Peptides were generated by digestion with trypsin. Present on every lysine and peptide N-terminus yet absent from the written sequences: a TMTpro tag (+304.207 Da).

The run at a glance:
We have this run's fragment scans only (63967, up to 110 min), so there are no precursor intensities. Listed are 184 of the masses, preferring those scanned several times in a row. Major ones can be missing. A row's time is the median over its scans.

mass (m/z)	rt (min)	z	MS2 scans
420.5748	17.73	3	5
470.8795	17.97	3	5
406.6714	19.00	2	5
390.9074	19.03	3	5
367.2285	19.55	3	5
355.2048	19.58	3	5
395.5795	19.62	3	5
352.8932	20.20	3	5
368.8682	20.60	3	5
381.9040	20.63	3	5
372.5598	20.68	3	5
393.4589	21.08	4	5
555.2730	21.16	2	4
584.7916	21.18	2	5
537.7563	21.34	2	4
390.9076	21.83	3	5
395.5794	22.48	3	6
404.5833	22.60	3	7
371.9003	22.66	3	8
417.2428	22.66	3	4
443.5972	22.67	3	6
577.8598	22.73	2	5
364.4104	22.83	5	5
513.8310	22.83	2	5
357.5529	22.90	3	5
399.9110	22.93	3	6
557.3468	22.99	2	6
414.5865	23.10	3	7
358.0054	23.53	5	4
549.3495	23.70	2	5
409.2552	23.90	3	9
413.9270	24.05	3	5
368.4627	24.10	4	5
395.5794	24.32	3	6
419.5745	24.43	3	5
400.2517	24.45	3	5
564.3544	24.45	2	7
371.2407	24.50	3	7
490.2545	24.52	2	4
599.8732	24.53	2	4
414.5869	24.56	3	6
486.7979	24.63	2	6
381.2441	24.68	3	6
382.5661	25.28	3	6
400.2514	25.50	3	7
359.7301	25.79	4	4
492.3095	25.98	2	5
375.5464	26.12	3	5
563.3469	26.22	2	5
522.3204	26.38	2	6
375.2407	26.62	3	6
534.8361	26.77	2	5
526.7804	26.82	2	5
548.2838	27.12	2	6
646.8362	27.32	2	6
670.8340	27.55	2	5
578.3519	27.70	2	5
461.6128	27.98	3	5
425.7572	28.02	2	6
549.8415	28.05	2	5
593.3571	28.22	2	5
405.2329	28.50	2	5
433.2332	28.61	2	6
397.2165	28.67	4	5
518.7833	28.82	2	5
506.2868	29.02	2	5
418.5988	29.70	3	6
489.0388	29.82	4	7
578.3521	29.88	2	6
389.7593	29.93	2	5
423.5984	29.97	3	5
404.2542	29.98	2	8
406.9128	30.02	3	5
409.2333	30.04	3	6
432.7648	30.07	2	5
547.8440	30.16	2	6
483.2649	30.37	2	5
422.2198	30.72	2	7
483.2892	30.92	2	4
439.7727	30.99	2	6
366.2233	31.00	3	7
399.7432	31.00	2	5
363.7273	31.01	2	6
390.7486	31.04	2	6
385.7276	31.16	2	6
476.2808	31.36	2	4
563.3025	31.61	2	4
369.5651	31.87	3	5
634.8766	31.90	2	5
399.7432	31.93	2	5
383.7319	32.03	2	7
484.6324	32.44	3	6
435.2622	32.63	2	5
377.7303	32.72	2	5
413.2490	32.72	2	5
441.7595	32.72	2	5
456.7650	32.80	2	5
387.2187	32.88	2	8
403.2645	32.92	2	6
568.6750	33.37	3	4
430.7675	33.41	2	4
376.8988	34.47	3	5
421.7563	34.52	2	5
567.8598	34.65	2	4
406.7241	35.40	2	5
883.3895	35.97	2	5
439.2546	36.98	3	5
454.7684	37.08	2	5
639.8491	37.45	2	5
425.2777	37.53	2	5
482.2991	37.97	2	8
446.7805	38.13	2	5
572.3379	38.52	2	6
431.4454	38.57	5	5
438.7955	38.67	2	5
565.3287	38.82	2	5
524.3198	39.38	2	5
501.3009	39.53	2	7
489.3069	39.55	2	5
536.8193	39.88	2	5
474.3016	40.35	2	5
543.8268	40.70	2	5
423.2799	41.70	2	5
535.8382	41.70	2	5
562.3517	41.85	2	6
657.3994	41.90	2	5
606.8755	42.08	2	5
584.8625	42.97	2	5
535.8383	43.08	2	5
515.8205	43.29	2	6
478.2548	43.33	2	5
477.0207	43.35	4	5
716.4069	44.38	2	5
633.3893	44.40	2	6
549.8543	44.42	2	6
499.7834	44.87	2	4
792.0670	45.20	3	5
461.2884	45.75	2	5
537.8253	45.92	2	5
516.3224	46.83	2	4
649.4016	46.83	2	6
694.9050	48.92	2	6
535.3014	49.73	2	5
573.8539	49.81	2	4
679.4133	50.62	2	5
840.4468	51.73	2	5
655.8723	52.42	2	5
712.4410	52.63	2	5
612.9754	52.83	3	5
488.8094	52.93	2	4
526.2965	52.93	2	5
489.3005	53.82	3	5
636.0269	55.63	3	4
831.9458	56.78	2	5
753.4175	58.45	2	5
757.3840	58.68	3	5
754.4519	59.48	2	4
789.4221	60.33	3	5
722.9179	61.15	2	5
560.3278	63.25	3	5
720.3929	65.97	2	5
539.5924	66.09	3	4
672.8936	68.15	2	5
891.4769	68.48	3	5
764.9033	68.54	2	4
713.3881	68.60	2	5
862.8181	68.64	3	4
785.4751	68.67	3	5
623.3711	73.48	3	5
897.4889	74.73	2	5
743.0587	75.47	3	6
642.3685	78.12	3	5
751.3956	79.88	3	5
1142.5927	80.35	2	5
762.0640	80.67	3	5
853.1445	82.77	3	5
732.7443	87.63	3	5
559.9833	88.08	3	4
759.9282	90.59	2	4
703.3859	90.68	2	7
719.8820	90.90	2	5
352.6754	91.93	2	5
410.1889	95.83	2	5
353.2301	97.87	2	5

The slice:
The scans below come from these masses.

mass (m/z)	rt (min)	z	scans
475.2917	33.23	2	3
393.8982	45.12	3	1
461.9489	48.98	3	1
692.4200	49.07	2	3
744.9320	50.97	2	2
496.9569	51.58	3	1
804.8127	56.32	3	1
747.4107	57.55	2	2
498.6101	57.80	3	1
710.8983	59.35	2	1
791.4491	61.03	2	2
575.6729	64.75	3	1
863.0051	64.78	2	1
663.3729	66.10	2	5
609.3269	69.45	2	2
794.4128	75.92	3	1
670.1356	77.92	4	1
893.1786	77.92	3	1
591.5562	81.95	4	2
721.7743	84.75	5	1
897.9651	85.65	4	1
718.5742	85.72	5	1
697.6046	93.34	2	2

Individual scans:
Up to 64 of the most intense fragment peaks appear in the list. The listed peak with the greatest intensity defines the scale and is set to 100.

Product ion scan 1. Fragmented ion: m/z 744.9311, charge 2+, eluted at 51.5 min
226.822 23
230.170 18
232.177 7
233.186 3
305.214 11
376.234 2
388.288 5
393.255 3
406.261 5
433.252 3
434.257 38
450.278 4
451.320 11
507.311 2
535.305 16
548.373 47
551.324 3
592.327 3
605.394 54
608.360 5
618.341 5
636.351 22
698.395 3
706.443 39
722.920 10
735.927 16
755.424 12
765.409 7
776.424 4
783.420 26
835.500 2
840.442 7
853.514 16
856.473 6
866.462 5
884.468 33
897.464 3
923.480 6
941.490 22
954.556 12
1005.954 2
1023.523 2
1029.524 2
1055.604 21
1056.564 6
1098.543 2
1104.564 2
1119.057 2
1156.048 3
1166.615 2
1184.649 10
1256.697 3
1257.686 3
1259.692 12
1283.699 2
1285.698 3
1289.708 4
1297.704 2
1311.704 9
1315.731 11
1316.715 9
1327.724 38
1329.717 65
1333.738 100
Labelled peaks: 451.32 = y1, 548.37 = y2, 605.39 = y3, 706.44 = y4, 853.51 = y5, 954.56 = y6, 1055.60 = y7, 434.26 = b1, 535.31 = b2, 636.35 = b3, 783.42 = b4, 884.47 = b5, 941.49 = b6, 835.50 = y5-H2O, 618.34 = b3-H2O, 765.41 = b4-H2O, 866.46 = b5-H2O, 923.48 = b6-H2O, 406.26 = a1, 507.31 = a2, 608.36 = a3, 755.42 = a4, 856.47 = a5, 735.93 = prec-H2O++, 305.21 = intact tag
Assignment: ETTFTGPK [secure]

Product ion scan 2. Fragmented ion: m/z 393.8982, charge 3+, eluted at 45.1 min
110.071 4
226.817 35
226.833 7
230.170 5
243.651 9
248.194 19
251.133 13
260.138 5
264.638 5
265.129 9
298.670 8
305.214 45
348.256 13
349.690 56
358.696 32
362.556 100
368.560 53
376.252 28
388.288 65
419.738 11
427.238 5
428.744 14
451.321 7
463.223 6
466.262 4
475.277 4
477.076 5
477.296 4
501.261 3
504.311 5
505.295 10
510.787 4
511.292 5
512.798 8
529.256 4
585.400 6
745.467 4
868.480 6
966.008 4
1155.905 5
Labelled peaks: -
Assignment: unknown

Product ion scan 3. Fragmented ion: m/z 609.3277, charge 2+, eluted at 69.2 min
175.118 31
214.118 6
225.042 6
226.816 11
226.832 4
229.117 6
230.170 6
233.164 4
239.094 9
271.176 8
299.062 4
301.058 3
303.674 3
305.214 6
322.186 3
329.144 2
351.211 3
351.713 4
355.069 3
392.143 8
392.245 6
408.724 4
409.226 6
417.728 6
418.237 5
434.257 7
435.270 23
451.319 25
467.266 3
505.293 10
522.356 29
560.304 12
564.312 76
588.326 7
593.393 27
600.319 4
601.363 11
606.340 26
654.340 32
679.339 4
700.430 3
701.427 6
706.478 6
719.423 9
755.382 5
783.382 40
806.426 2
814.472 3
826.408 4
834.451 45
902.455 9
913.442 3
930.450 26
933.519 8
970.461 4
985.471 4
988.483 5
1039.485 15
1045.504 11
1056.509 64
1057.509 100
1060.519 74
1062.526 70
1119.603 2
Labelled peaks: 175.12 = y1, 435.27 = y3, 564.31 = y4, 679.34 = y5, 826.41 = y6, 392.25 = b1, 654.34 = b3, 783.38 = b4, 930.45 = b5, 271.18 = y2-NH3, 755.38 = a4, 902.46 = a5, 600.32 = prec-H2O++, 392.14 = internal FDE, 305.21 = intact tag
Assignment: SFDEFIR [secure]
Apparently also in the isolation window: EATIDVNALAAK, 3+, precursor 608.70. Ions: 451.32 = y1, 505.29 = b2, 522.36 = y2, 593.39 = y3, 606.34 = b3, 706.48 = y4, 719.42 = b4, 834.45 = b5, 933.52 = b6

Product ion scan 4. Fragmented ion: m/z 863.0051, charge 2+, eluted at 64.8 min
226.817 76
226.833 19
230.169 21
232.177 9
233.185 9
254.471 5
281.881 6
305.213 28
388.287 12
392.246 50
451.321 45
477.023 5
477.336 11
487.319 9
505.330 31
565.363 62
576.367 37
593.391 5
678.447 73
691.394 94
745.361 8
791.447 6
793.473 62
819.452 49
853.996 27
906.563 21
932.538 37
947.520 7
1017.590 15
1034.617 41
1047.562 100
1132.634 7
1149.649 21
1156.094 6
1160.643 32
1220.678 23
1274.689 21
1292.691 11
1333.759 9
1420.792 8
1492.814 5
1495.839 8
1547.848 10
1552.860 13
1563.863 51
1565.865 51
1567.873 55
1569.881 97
Labelled peaks: 451.32 = y1, 565.36 = y2, 678.45 = y3, 793.47 = y4, 906.56 = y5, 1034.62 = y6, 1149.65 = y7, 1220.68 = y8, 1333.76 = y9, 392.25 = b1, 505.33 = b2, 576.37 = b3, 691.39 = b4, 819.45 = b5, 932.54 = b6, 1047.56 = b7, 1160.64 = b8, 1274.69 = b9, 1017.59 = y6-NH3, 487.32 = b2-H2O, 477.34 = a2, 854.00 = prec-H2O++, 305.21 = intact tag
Assignment: SIADQIDINK [secure]

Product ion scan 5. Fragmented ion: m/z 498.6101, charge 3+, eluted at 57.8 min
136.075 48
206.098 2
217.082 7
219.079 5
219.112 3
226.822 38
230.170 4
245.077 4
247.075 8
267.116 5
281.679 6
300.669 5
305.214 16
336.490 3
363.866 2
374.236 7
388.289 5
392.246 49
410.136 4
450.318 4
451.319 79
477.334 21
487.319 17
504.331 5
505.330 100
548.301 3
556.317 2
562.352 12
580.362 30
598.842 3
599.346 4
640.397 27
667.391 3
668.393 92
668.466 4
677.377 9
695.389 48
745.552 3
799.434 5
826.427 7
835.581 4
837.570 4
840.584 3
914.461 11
Labelled peaks: 451.32 = y1, 580.36 = y2, 695.39 = y3, 826.43 = y4, 392.25 = b1, 505.33 = b2, 668.39 = b3, 799.43 = b4, 914.46 = b5, 562.35 = y2-H2O, 281.68 = y2-H2O++, 677.38 = y3-H2O, 487.32 = b2-H2O, 477.33 = a2, 640.40 = a3, 217.08 = internal DE-CO, 219.08 = internal MD-CO, 245.08 = internal DE, 247.08 = internal MD, 410.14 = internal YMD, 136.08 = imm. Y, 305.21 = intact tag
Assignment: SLYMDEK [secure]

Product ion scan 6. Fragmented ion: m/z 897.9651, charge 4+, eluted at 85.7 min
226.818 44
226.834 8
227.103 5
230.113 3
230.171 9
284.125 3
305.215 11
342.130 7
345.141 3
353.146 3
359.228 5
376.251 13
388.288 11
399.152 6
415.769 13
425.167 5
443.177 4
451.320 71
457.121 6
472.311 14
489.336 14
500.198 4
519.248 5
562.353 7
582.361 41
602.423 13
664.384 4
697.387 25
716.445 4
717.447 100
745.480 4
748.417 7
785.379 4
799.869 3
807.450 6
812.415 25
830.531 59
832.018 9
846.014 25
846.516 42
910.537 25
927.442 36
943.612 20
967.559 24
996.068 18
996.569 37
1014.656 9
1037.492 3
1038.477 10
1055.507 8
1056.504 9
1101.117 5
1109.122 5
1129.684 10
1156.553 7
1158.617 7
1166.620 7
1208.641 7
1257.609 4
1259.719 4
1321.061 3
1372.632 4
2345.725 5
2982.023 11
Labelled peaks: 451.32 = y1, 582.36 = y2, 697.39 = y3, 812.42 = y4, 927.44 = y5, 1055.51 = y6, 1156.55 = y7, 1257.61 = y8, 1372.63 = y9, 799.87 = y11++, 376.25 = b1, 489.34 = b2, 602.42 = b3, 717.45 = b4, 830.53 = b5, 943.61 = b6, 1014.66 = b7, 1129.68 = b8, 846.01 = b10++, 910.54 = b11++, 967.56 = b12++, 996.07 = b13++, 1109.12 = b15++, 1166.62 = b16++, 1037.49 = y6-H2O, 1038.48 = y6-NH3, 519.25 = y6-H2O++, 1208.64 = b17-NH3++, 227.10 = internal PE, 230.11 = internal TQ, 284.13 = internal GPE, 342.13 = internal PED, 345.14 = internal TQD, 399.15 = internal GPED, 443.18 = internal PEDT, 562.35 = internal EK, 748.42 = internal ADEK, 305.22 = intact tag, 846.52 = b10++ isotope, 996.57 = b13++ isotope, 1056.50 = y6 isotope
Assignment: ALLDILADEKENGPEDTTQDDDMK [secure]

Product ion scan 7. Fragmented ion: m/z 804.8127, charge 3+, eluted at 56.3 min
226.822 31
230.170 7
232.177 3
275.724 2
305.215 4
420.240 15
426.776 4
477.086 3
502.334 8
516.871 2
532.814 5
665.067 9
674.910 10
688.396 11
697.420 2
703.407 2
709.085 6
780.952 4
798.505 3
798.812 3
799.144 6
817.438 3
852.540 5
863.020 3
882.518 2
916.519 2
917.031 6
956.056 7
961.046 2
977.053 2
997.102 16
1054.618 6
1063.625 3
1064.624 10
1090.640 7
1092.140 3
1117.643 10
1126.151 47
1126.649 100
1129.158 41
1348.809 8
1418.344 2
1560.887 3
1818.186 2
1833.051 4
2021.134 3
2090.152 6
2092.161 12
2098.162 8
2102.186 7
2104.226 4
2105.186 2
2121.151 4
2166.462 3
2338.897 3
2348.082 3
Labelled peaks: 502.33 = y4, 688.40 = y6, 817.44 = y7, 916.52 = y8, 1348.81 = y9, 674.91 = y9++, 1560.89 = y11, 780.95 = y11++, 997.10 = y12++, 665.07 = y12+++, 420.24 = b1, 852.54 = b2, 426.78 = b2++, 1064.62 = b4, 532.81 = b4++, 798.51 = b6++, 863.02 = b7++, 956.06 = b9++, 882.52 = b8-H2O++, 1054.62 = b11-NH3++, 798.81 = prec-H2O+++, 799.14 = prec-NH3+++, 305.22 = intact tag
Assignment: DKPDKVEGELTIR [secure]

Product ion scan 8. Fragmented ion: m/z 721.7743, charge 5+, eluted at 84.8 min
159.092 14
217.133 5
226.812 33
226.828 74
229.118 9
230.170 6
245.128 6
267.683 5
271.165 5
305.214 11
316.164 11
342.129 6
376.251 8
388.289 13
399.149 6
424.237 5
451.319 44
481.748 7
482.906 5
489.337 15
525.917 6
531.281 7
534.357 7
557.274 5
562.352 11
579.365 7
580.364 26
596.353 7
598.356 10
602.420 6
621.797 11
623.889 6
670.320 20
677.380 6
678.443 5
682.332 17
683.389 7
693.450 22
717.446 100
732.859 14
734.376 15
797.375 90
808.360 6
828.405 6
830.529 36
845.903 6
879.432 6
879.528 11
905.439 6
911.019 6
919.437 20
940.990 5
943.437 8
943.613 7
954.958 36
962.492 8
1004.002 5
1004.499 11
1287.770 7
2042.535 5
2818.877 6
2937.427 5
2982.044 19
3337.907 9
Against scan 6, this peptide measures about 16.00 Da heavier. The peaks in common include scan 6's b1, b2, b3, b4, b5, b6 and y1. Moved by the same mass: scan 6's y2 to 598.36, y4 to 828.41, y5 to 943.44.
Labelled peaks: 451.32 = y1, 598.36 = y2, 828.41 = y4, 943.44 = y5, 376.25 = b1, 489.34 = b2, 602.42 = b3, 717.45 = b4, 830.53 = b5, 943.61 = b6, 534.36 = y2-CH4SO, 879.43 = y5-CH4SO, 342.13 = internal PED, 399.15 = internal GPED, 677.38 = internal DEK, 305.21 = intact tag
Assignment: ALLDILADEKENGPEDTTQDDDM(+15.99)K [probable]

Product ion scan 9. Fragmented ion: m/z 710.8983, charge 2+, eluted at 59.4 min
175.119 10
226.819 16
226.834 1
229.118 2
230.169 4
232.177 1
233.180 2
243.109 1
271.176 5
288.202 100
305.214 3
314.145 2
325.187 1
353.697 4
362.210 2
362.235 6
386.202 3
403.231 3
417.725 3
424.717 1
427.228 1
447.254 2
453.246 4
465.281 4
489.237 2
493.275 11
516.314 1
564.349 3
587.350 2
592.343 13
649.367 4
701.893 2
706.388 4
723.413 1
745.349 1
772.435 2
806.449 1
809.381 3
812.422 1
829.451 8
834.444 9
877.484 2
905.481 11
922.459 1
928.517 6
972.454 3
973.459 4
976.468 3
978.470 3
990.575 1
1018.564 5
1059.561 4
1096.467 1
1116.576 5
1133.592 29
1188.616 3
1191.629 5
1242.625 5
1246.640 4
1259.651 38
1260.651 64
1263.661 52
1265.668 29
Labelled peaks: 175.12 = y1, 288.20 = y2, 403.23 = y3, 516.31 = y4, 587.35 = y5, 772.44 = y7, 829.45 = y8, 928.52 = y9, 1059.56 = y10, 362.24 = b1, 493.28 = b2, 592.34 = b3, 649.37 = b4, 706.39 = b5, 834.44 = b6, 905.48 = b7, 1018.56 = b8, 1133.59 = b9, 271.18 = y2-NH3, 386.20 = y3-NH3, 812.42 = y8-NH3, 465.28 = a2, 564.35 = a3, 806.45 = a6, 877.48 = a7, 990.58 = a8, 701.89 = prec-H2O++, 229.12 = internal ID, 243.11 = internal GGQ, 314.15 = internal GGQA, 305.21 = intact tag
Assignment: GMVGGQAIDLR [secure]

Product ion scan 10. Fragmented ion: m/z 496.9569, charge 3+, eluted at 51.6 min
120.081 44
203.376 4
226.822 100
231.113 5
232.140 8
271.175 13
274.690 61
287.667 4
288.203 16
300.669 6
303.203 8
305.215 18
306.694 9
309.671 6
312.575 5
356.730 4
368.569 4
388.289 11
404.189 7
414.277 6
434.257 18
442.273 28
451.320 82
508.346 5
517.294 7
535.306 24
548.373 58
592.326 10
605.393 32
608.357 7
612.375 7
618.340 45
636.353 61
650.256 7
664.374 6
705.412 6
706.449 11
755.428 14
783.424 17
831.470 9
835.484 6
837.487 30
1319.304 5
Same neutral mass as scan 1, in a different charge state and at about the same time. Recurring here: that scan's b1, b2, b3, b4, y1, y2, y3 and y4.
Labelled peaks: 451.32 = y1, 548.37 = y2, 274.69 = y2++, 605.39 = y3, 303.20 = y3++, 706.45 = y4, 434.26 = b1, 535.31 = b2, 636.35 = b3, 783.42 = b4, 517.29 = b2-H2O, 618.34 = b3-H2O, 608.36 = a3, 755.43 = a4, 120.08 = imm. F, 305.22 = intact tag
Assignment: ETTFTGPK [secure]

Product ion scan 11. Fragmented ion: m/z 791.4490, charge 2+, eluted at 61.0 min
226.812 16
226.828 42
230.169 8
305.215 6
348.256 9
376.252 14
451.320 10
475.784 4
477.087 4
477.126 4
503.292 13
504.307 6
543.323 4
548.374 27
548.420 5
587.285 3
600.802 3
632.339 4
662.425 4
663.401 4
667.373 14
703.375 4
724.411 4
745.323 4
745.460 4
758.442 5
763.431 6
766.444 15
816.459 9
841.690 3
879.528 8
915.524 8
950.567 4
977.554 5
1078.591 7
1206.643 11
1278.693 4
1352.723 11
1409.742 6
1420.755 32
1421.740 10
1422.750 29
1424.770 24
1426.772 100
Labelled peaks: 503.29 = y4, 632.34 = y5, 703.38 = y6, 816.46 = y7, 915.52 = y8, 1078.59 = y9, 1206.64 = y10, 376.25 = b1, 504.31 = b2, 667.37 = b3, 766.44 = b4, 879.53 = b5, 950.57 = b6, 348.26 = a1, 305.22 = intact tag
Assignment: AQYVLAEQVTR [secure]

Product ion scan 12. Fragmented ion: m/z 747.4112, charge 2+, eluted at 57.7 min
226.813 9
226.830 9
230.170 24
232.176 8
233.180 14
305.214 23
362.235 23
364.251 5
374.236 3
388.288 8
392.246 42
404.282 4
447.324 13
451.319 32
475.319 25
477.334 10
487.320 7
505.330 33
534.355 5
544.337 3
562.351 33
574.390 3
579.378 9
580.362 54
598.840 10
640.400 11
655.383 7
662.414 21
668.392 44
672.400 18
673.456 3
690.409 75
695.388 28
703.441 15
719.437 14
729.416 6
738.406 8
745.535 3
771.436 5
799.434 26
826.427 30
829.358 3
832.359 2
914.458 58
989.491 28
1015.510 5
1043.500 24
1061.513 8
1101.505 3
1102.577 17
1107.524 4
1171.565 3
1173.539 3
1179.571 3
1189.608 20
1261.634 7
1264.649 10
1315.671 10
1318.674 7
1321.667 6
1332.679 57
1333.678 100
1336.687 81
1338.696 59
Same neutral mass as scan 5, in a different charge state and at about the same time. The peaks in common include that scan's b2, b3, b4, b5, y1, y2, y3 and y4.
Labelled peaks: 451.32 = y1, 580.36 = y2, 695.39 = y3, 826.43 = y4, 989.49 = y5, 1102.58 = y6, 392.25 = b1, 505.33 = b2, 668.39 = b3, 799.43 = b4, 914.46 = b5, 1043.50 = b6, 562.35 = y2-H2O, 487.32 = b2-H2O, 364.25 = a1, 477.33 = a2, 640.40 = a3, 771.44 = a4, 1015.51 = a6, 738.41 = prec-H2O++, 305.21 = intact tag
Assignment: SLYMDEK [secure]

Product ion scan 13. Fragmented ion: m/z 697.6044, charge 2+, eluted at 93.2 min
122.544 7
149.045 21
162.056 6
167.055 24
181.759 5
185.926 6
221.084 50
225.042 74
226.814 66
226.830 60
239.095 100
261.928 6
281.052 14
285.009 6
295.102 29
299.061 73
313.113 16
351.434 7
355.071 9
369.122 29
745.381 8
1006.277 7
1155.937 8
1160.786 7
Labelled peaks: -
Assignment: unidentified

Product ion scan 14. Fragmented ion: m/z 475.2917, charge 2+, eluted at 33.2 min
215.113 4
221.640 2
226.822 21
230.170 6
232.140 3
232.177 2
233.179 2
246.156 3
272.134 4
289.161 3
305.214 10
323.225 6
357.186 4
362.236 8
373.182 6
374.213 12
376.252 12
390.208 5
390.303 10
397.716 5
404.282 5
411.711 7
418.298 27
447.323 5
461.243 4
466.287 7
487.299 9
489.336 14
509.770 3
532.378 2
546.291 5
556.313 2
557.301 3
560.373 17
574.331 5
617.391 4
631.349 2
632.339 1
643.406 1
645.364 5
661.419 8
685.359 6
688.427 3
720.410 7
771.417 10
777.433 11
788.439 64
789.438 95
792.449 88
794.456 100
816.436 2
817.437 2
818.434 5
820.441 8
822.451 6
Labelled peaks: 232.14 = y2, 289.16 = y3, 390.21 = y4, 461.24 = y5, 574.33 = y6, 376.25 = b1, 489.34 = b2, 560.37 = b3, 661.42 = b4, 215.11 = y2-NH3, 272.13 = y3-NH3, 373.18 = y4-NH3, 556.31 = y6-H2O, 557.30 = y6-NH3, 643.41 = b4-H2O, 532.38 = a3, 466.29 = prec-H2O++, 305.21 = intact tag
Assignment: ALATGGR [probable]

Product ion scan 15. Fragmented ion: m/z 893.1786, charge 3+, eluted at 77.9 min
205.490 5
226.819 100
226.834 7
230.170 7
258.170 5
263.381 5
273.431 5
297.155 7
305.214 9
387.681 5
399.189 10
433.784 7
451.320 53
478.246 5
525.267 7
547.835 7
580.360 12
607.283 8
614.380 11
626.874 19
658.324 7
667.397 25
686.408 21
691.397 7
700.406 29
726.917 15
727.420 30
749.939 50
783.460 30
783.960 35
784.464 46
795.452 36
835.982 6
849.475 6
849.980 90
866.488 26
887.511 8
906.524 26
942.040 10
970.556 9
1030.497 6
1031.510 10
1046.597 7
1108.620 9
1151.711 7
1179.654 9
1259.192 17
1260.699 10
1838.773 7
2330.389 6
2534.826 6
Labelled peaks: 451.32 = y1, 580.36 = y2, 667.40 = y3, 795.45 = y5, 866.49 = y6, 1108.62 = y8, 1179.65 = y9, 433.78 = b2++, 547.84 = b4++, 626.87 = b6++, 700.41 = b7++, 749.94 = b8++, 849.98 = b10++, 906.52 = b11++, 942.04 = b12++, 970.56 = b13++, 849.48 = y6-NH3, 1260.70 = y10-H2O, 691.40 = b7-H2O++, 887.51 = prec-NH3+++, 305.21 = intact tag
Assignment: EKVEGTFVAELAGASEK [secure]

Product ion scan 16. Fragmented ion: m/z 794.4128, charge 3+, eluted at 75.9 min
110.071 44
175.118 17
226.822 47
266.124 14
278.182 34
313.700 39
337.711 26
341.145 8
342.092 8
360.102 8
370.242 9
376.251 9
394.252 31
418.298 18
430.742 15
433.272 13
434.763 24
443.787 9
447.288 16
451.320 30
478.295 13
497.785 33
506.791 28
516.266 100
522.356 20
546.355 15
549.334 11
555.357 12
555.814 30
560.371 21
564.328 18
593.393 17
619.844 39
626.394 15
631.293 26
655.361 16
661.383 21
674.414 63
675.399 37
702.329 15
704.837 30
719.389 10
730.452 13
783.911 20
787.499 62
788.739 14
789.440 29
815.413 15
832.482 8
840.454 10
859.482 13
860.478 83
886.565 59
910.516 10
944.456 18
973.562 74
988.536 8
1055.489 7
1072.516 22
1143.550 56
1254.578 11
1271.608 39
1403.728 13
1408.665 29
Labelled peaks: 175.12 = y1, 516.27 = y4, 631.29 = y5, 702.33 = y6, 815.41 = y7, 944.46 = y8, 1072.52 = y9, 1143.55 = y10, 1271.61 = y11, 1408.67 = y12, 704.84 = y12++, 376.25 = b1, 447.29 = b2, 560.37 = b3, 675.40 = b4, 789.44 = b5, 860.48 = b6, 973.56 = b7, 555.81 = b8++, 619.84 = b9++, 655.36 = b10++, 719.39 = b11++, 783.91 = b12++, 840.45 = b13++, 1055.49 = y9-NH3, 1254.58 = y11-NH3, 832.48 = a6, 788.74 = prec-NH3+++, 266.12 = internal HQ, 110.07 = imm. H
Assignment: AAIDNAIHQAQELAN(+0.98)GFHR [secure]

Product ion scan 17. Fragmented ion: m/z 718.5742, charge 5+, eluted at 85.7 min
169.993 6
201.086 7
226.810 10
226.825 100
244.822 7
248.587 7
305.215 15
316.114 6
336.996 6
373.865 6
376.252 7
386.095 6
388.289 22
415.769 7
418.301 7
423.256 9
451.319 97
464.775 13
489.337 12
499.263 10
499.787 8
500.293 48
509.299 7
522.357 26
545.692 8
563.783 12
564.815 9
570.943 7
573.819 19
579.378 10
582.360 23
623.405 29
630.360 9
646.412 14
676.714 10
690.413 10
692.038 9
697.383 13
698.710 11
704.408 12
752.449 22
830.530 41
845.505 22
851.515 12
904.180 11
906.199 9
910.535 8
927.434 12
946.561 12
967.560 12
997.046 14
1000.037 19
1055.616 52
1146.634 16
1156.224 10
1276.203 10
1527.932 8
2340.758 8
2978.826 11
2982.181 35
Same neutral mass as scan 6, in a different charge state and at about the same time. The peaks in common include that scan's b2, b5, b11++, b12++, y1, y2, y3 and y5.
Labelled peaks: 451.32 = y1, 582.36 = y2, 697.38 = y3, 927.43 = y5, 376.25 = b1, 489.34 = b2, 830.53 = b5, 910.54 = b11++, 967.56 = b12++, 316.11 = internal ADE, 305.22 = intact tag
Assignment: ALLDILADEKENGPEDTTQDDDMK [probable]

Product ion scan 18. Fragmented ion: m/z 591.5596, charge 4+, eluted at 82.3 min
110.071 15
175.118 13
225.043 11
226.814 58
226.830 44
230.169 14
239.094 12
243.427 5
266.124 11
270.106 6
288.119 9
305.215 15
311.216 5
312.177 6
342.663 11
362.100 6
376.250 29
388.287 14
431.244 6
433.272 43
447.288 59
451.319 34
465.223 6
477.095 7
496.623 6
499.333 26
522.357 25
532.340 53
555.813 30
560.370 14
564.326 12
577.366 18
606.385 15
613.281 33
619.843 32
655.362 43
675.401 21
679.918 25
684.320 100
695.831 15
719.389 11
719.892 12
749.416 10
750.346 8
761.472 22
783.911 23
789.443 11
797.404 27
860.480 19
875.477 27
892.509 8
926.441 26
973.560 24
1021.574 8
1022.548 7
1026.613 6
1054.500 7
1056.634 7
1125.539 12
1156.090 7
Compared with scan 16, this peptide measures about 18.01 Da lighter. Recurring here: that scan's b6, b7, b8++, b9++, b10++, b11++, b12++ and y1. Shifted by that mass: that scan's y5 to 613.28, y6 to 684.32, y7 to 797.40, y8 to 926.44, y9 to 1054.50.
Labelled peaks: 175.12 = y1, 312.18 = y2, 613.28 = y5, 684.32 = y6, 342.66 = y6++, 797.40 = y7, 926.44 = y8, 1054.50 = y9, 1125.54 = y10, 695.83 = y12++, 376.25 = b1, 447.29 = b2, 560.37 = b3, 675.40 = b4, 789.44 = b5, 860.48 = b6, 973.56 = b7, 555.81 = b8++, 619.84 = b9++, 655.36 = b10++, 719.39 = b11++, 783.91 = b12++, 266.12 = internal HQ, 110.07 = imm. H, 305.22 = intact tag, 719.89 = b11++ isotope
Assignment: AAIDNAIHQAQELAN(-17.03)GFHR [favoured]

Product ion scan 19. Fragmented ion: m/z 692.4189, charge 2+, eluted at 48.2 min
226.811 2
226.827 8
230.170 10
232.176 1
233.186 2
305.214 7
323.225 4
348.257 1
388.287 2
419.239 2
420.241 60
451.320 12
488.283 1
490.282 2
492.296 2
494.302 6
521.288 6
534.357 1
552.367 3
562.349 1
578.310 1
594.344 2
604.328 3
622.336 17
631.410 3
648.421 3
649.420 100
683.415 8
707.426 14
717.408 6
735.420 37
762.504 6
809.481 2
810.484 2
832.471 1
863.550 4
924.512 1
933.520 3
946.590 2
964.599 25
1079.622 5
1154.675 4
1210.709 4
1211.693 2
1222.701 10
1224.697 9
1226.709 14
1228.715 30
Labelled peaks: 451.32 = y1, 552.37 = y2, 649.42 = y3, 762.50 = y4, 863.55 = y5, 521.29 = b2, 622.34 = b3, 735.42 = b4, 832.47 = b5, 933.52 = b6, 534.36 = y2-H2O, 631.41 = y3-H2O, 488.28 = y6-NH3++, 604.33 = b3-H2O, 717.41 = b4-H2O, 594.34 = a3, 707.43 = a4, 683.42 = prec-H2O++, 305.21 = intact tag
Assignment: SETLPTK [secure]

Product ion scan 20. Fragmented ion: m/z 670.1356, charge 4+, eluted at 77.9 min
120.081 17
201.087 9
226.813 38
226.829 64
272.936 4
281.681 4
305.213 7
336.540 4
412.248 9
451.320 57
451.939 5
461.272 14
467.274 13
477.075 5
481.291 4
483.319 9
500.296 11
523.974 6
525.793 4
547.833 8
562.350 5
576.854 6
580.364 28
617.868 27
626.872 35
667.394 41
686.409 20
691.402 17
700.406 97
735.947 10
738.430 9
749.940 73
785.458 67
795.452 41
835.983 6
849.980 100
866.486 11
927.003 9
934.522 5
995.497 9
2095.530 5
The same neutral mass as scan 15, at another charge and at about the same time. The peaks in common include scan 15's b7++, b8++, b10++, y1, y2, y3, y5 and y6.
Labelled peaks: 451.32 = y1, 580.36 = y2, 667.39 = y3, 738.43 = y4, 795.45 = y5, 866.49 = y6, 483.32 = b3++, 547.83 = b4++, 626.87 = b6++, 700.41 = b7++, 749.94 = b8++, 785.46 = b9++, 849.98 = b10++, 562.35 = y2-H2O, 281.68 = y2-H2O++, 617.87 = b6-H2O++, 691.40 = b7-H2O++, 201.09 = internal AE, 120.08 = imm. F, 305.21 = intact tag
Assignment: EKVEGTFVAELAGASEK [secure]

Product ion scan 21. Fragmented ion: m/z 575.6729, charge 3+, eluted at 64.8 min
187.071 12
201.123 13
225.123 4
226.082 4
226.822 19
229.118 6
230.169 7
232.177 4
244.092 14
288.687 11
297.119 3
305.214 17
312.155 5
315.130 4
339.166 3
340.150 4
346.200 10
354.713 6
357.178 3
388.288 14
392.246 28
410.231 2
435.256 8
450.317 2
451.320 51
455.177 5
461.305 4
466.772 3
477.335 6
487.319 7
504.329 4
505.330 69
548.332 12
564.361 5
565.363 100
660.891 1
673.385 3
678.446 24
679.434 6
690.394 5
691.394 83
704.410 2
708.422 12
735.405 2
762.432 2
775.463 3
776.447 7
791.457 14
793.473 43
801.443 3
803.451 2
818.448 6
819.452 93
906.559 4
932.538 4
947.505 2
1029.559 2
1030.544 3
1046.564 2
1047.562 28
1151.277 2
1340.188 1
Same neutral mass as scan 4, at another charge and at about the same time. Shared peaks include that scan's b5, b6, b7, y1, y2, y3, y4 and y5.
Labelled peaks: 451.32 = y1, 565.36 = y2, 678.45 = y3, 793.47 = y4, 906.56 = y5, 392.25 = b1, 505.33 = b2, 691.39 = b4, 819.45 = b5, 932.54 = b6, 1047.56 = b7, 548.33 = y2-NH3, 775.46 = y4-H2O, 776.45 = y4-NH3, 487.32 = b2-H2O, 673.39 = b4-H2O, 801.44 = b5-H2O, 1029.56 = b7-H2O, 1030.54 = b7-NH3, 477.34 = a2, 791.46 = a5, 187.07 = internal AD, 201.12 = internal ID-CO, 229.12 = internal ID, 244.09 = internal DQ, 315.13 = internal ADQ, 357.18 = internal DQI, 305.21 = intact tag
Assignment: SIADQIDINK [secure]

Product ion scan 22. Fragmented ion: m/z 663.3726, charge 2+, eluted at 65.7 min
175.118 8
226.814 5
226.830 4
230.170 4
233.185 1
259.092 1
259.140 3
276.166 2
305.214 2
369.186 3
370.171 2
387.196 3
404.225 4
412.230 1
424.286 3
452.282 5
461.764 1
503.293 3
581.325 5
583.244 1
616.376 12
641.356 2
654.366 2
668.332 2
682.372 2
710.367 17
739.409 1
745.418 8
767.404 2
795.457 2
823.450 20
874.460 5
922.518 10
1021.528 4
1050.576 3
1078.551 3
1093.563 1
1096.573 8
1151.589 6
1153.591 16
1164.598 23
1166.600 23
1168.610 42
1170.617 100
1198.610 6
Labelled peaks: 175.12 = y1, 276.17 = y2, 404.23 = y3, 503.29 = y4, 616.38 = y5, 745.42 = y6, 874.46 = y7, 452.28 = b1, 581.33 = b2, 710.37 = b3, 823.45 = b4, 922.52 = b5, 1050.58 = b6, 259.14 = y2-NH3, 387.20 = y3-NH3, 424.29 = a1, 682.37 = a3, 795.46 = a4, 654.37 = prec-H2O++, 305.21 = intact tag
Assignment: FEELVQTR [secure]

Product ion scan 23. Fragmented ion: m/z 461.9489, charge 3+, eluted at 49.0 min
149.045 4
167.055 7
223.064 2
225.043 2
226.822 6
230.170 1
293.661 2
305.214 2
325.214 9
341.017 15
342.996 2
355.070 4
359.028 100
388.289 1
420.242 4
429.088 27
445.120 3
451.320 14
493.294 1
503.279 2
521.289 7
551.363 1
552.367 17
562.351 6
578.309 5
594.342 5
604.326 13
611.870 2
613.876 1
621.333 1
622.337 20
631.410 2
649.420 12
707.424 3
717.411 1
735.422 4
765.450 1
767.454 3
The same neutral mass as scan 19, in a different charge state. The peaks in common include that scan's b2, b3, b4, y1, y2 and y3.
Labelled peaks: 451.32 = y1, 552.37 = y2, 649.42 = y3, 325.21 = y3++, 521.29 = b2, 622.34 = b3, 735.42 = b4, 631.41 = y3-H2O, 503.28 = b2-H2O, 604.33 = b3-H2O, 717.41 = b4-H2O, 493.29 = a2, 594.34 = a3, 707.42 = a4, 305.21 = intact tag
Assignment: SETLPTK [secure]

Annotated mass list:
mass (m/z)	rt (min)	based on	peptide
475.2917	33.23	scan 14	ALATGGR
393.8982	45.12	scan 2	unknown
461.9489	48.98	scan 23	SETLPTK
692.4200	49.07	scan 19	SETLPTK
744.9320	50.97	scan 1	ETTFTGPK
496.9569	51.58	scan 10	ETTFTGPK
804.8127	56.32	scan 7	DKPDKVEGELTIR
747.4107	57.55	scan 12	SLYMDEK
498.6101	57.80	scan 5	SLYMDEK
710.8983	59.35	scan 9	GMVGGQAIDLR
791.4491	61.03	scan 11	AQYVLAEQVTR
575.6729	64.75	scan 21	SIADQIDINK
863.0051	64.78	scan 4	SIADQIDINK
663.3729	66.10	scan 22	FEELVQTR
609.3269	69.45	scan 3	SFDEFIR
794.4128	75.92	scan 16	AAIDNAIHQAQELAN(+0.98)GFHR
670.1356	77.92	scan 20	EKVEGTFVAELAGASEK
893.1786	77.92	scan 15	EKVEGTFVAELAGASEK
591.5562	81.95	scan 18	AAIDNAIHQAQELAN(-17.03)GFHR (uncertain)
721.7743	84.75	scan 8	ALLDILADEKENGPEDTTQDDDM(+15.99)K
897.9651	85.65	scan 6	ALLDILADEKENGPEDTTQDDDMK
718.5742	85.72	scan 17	ALLDILADEKENGPEDTTQDDDMK
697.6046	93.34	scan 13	unknown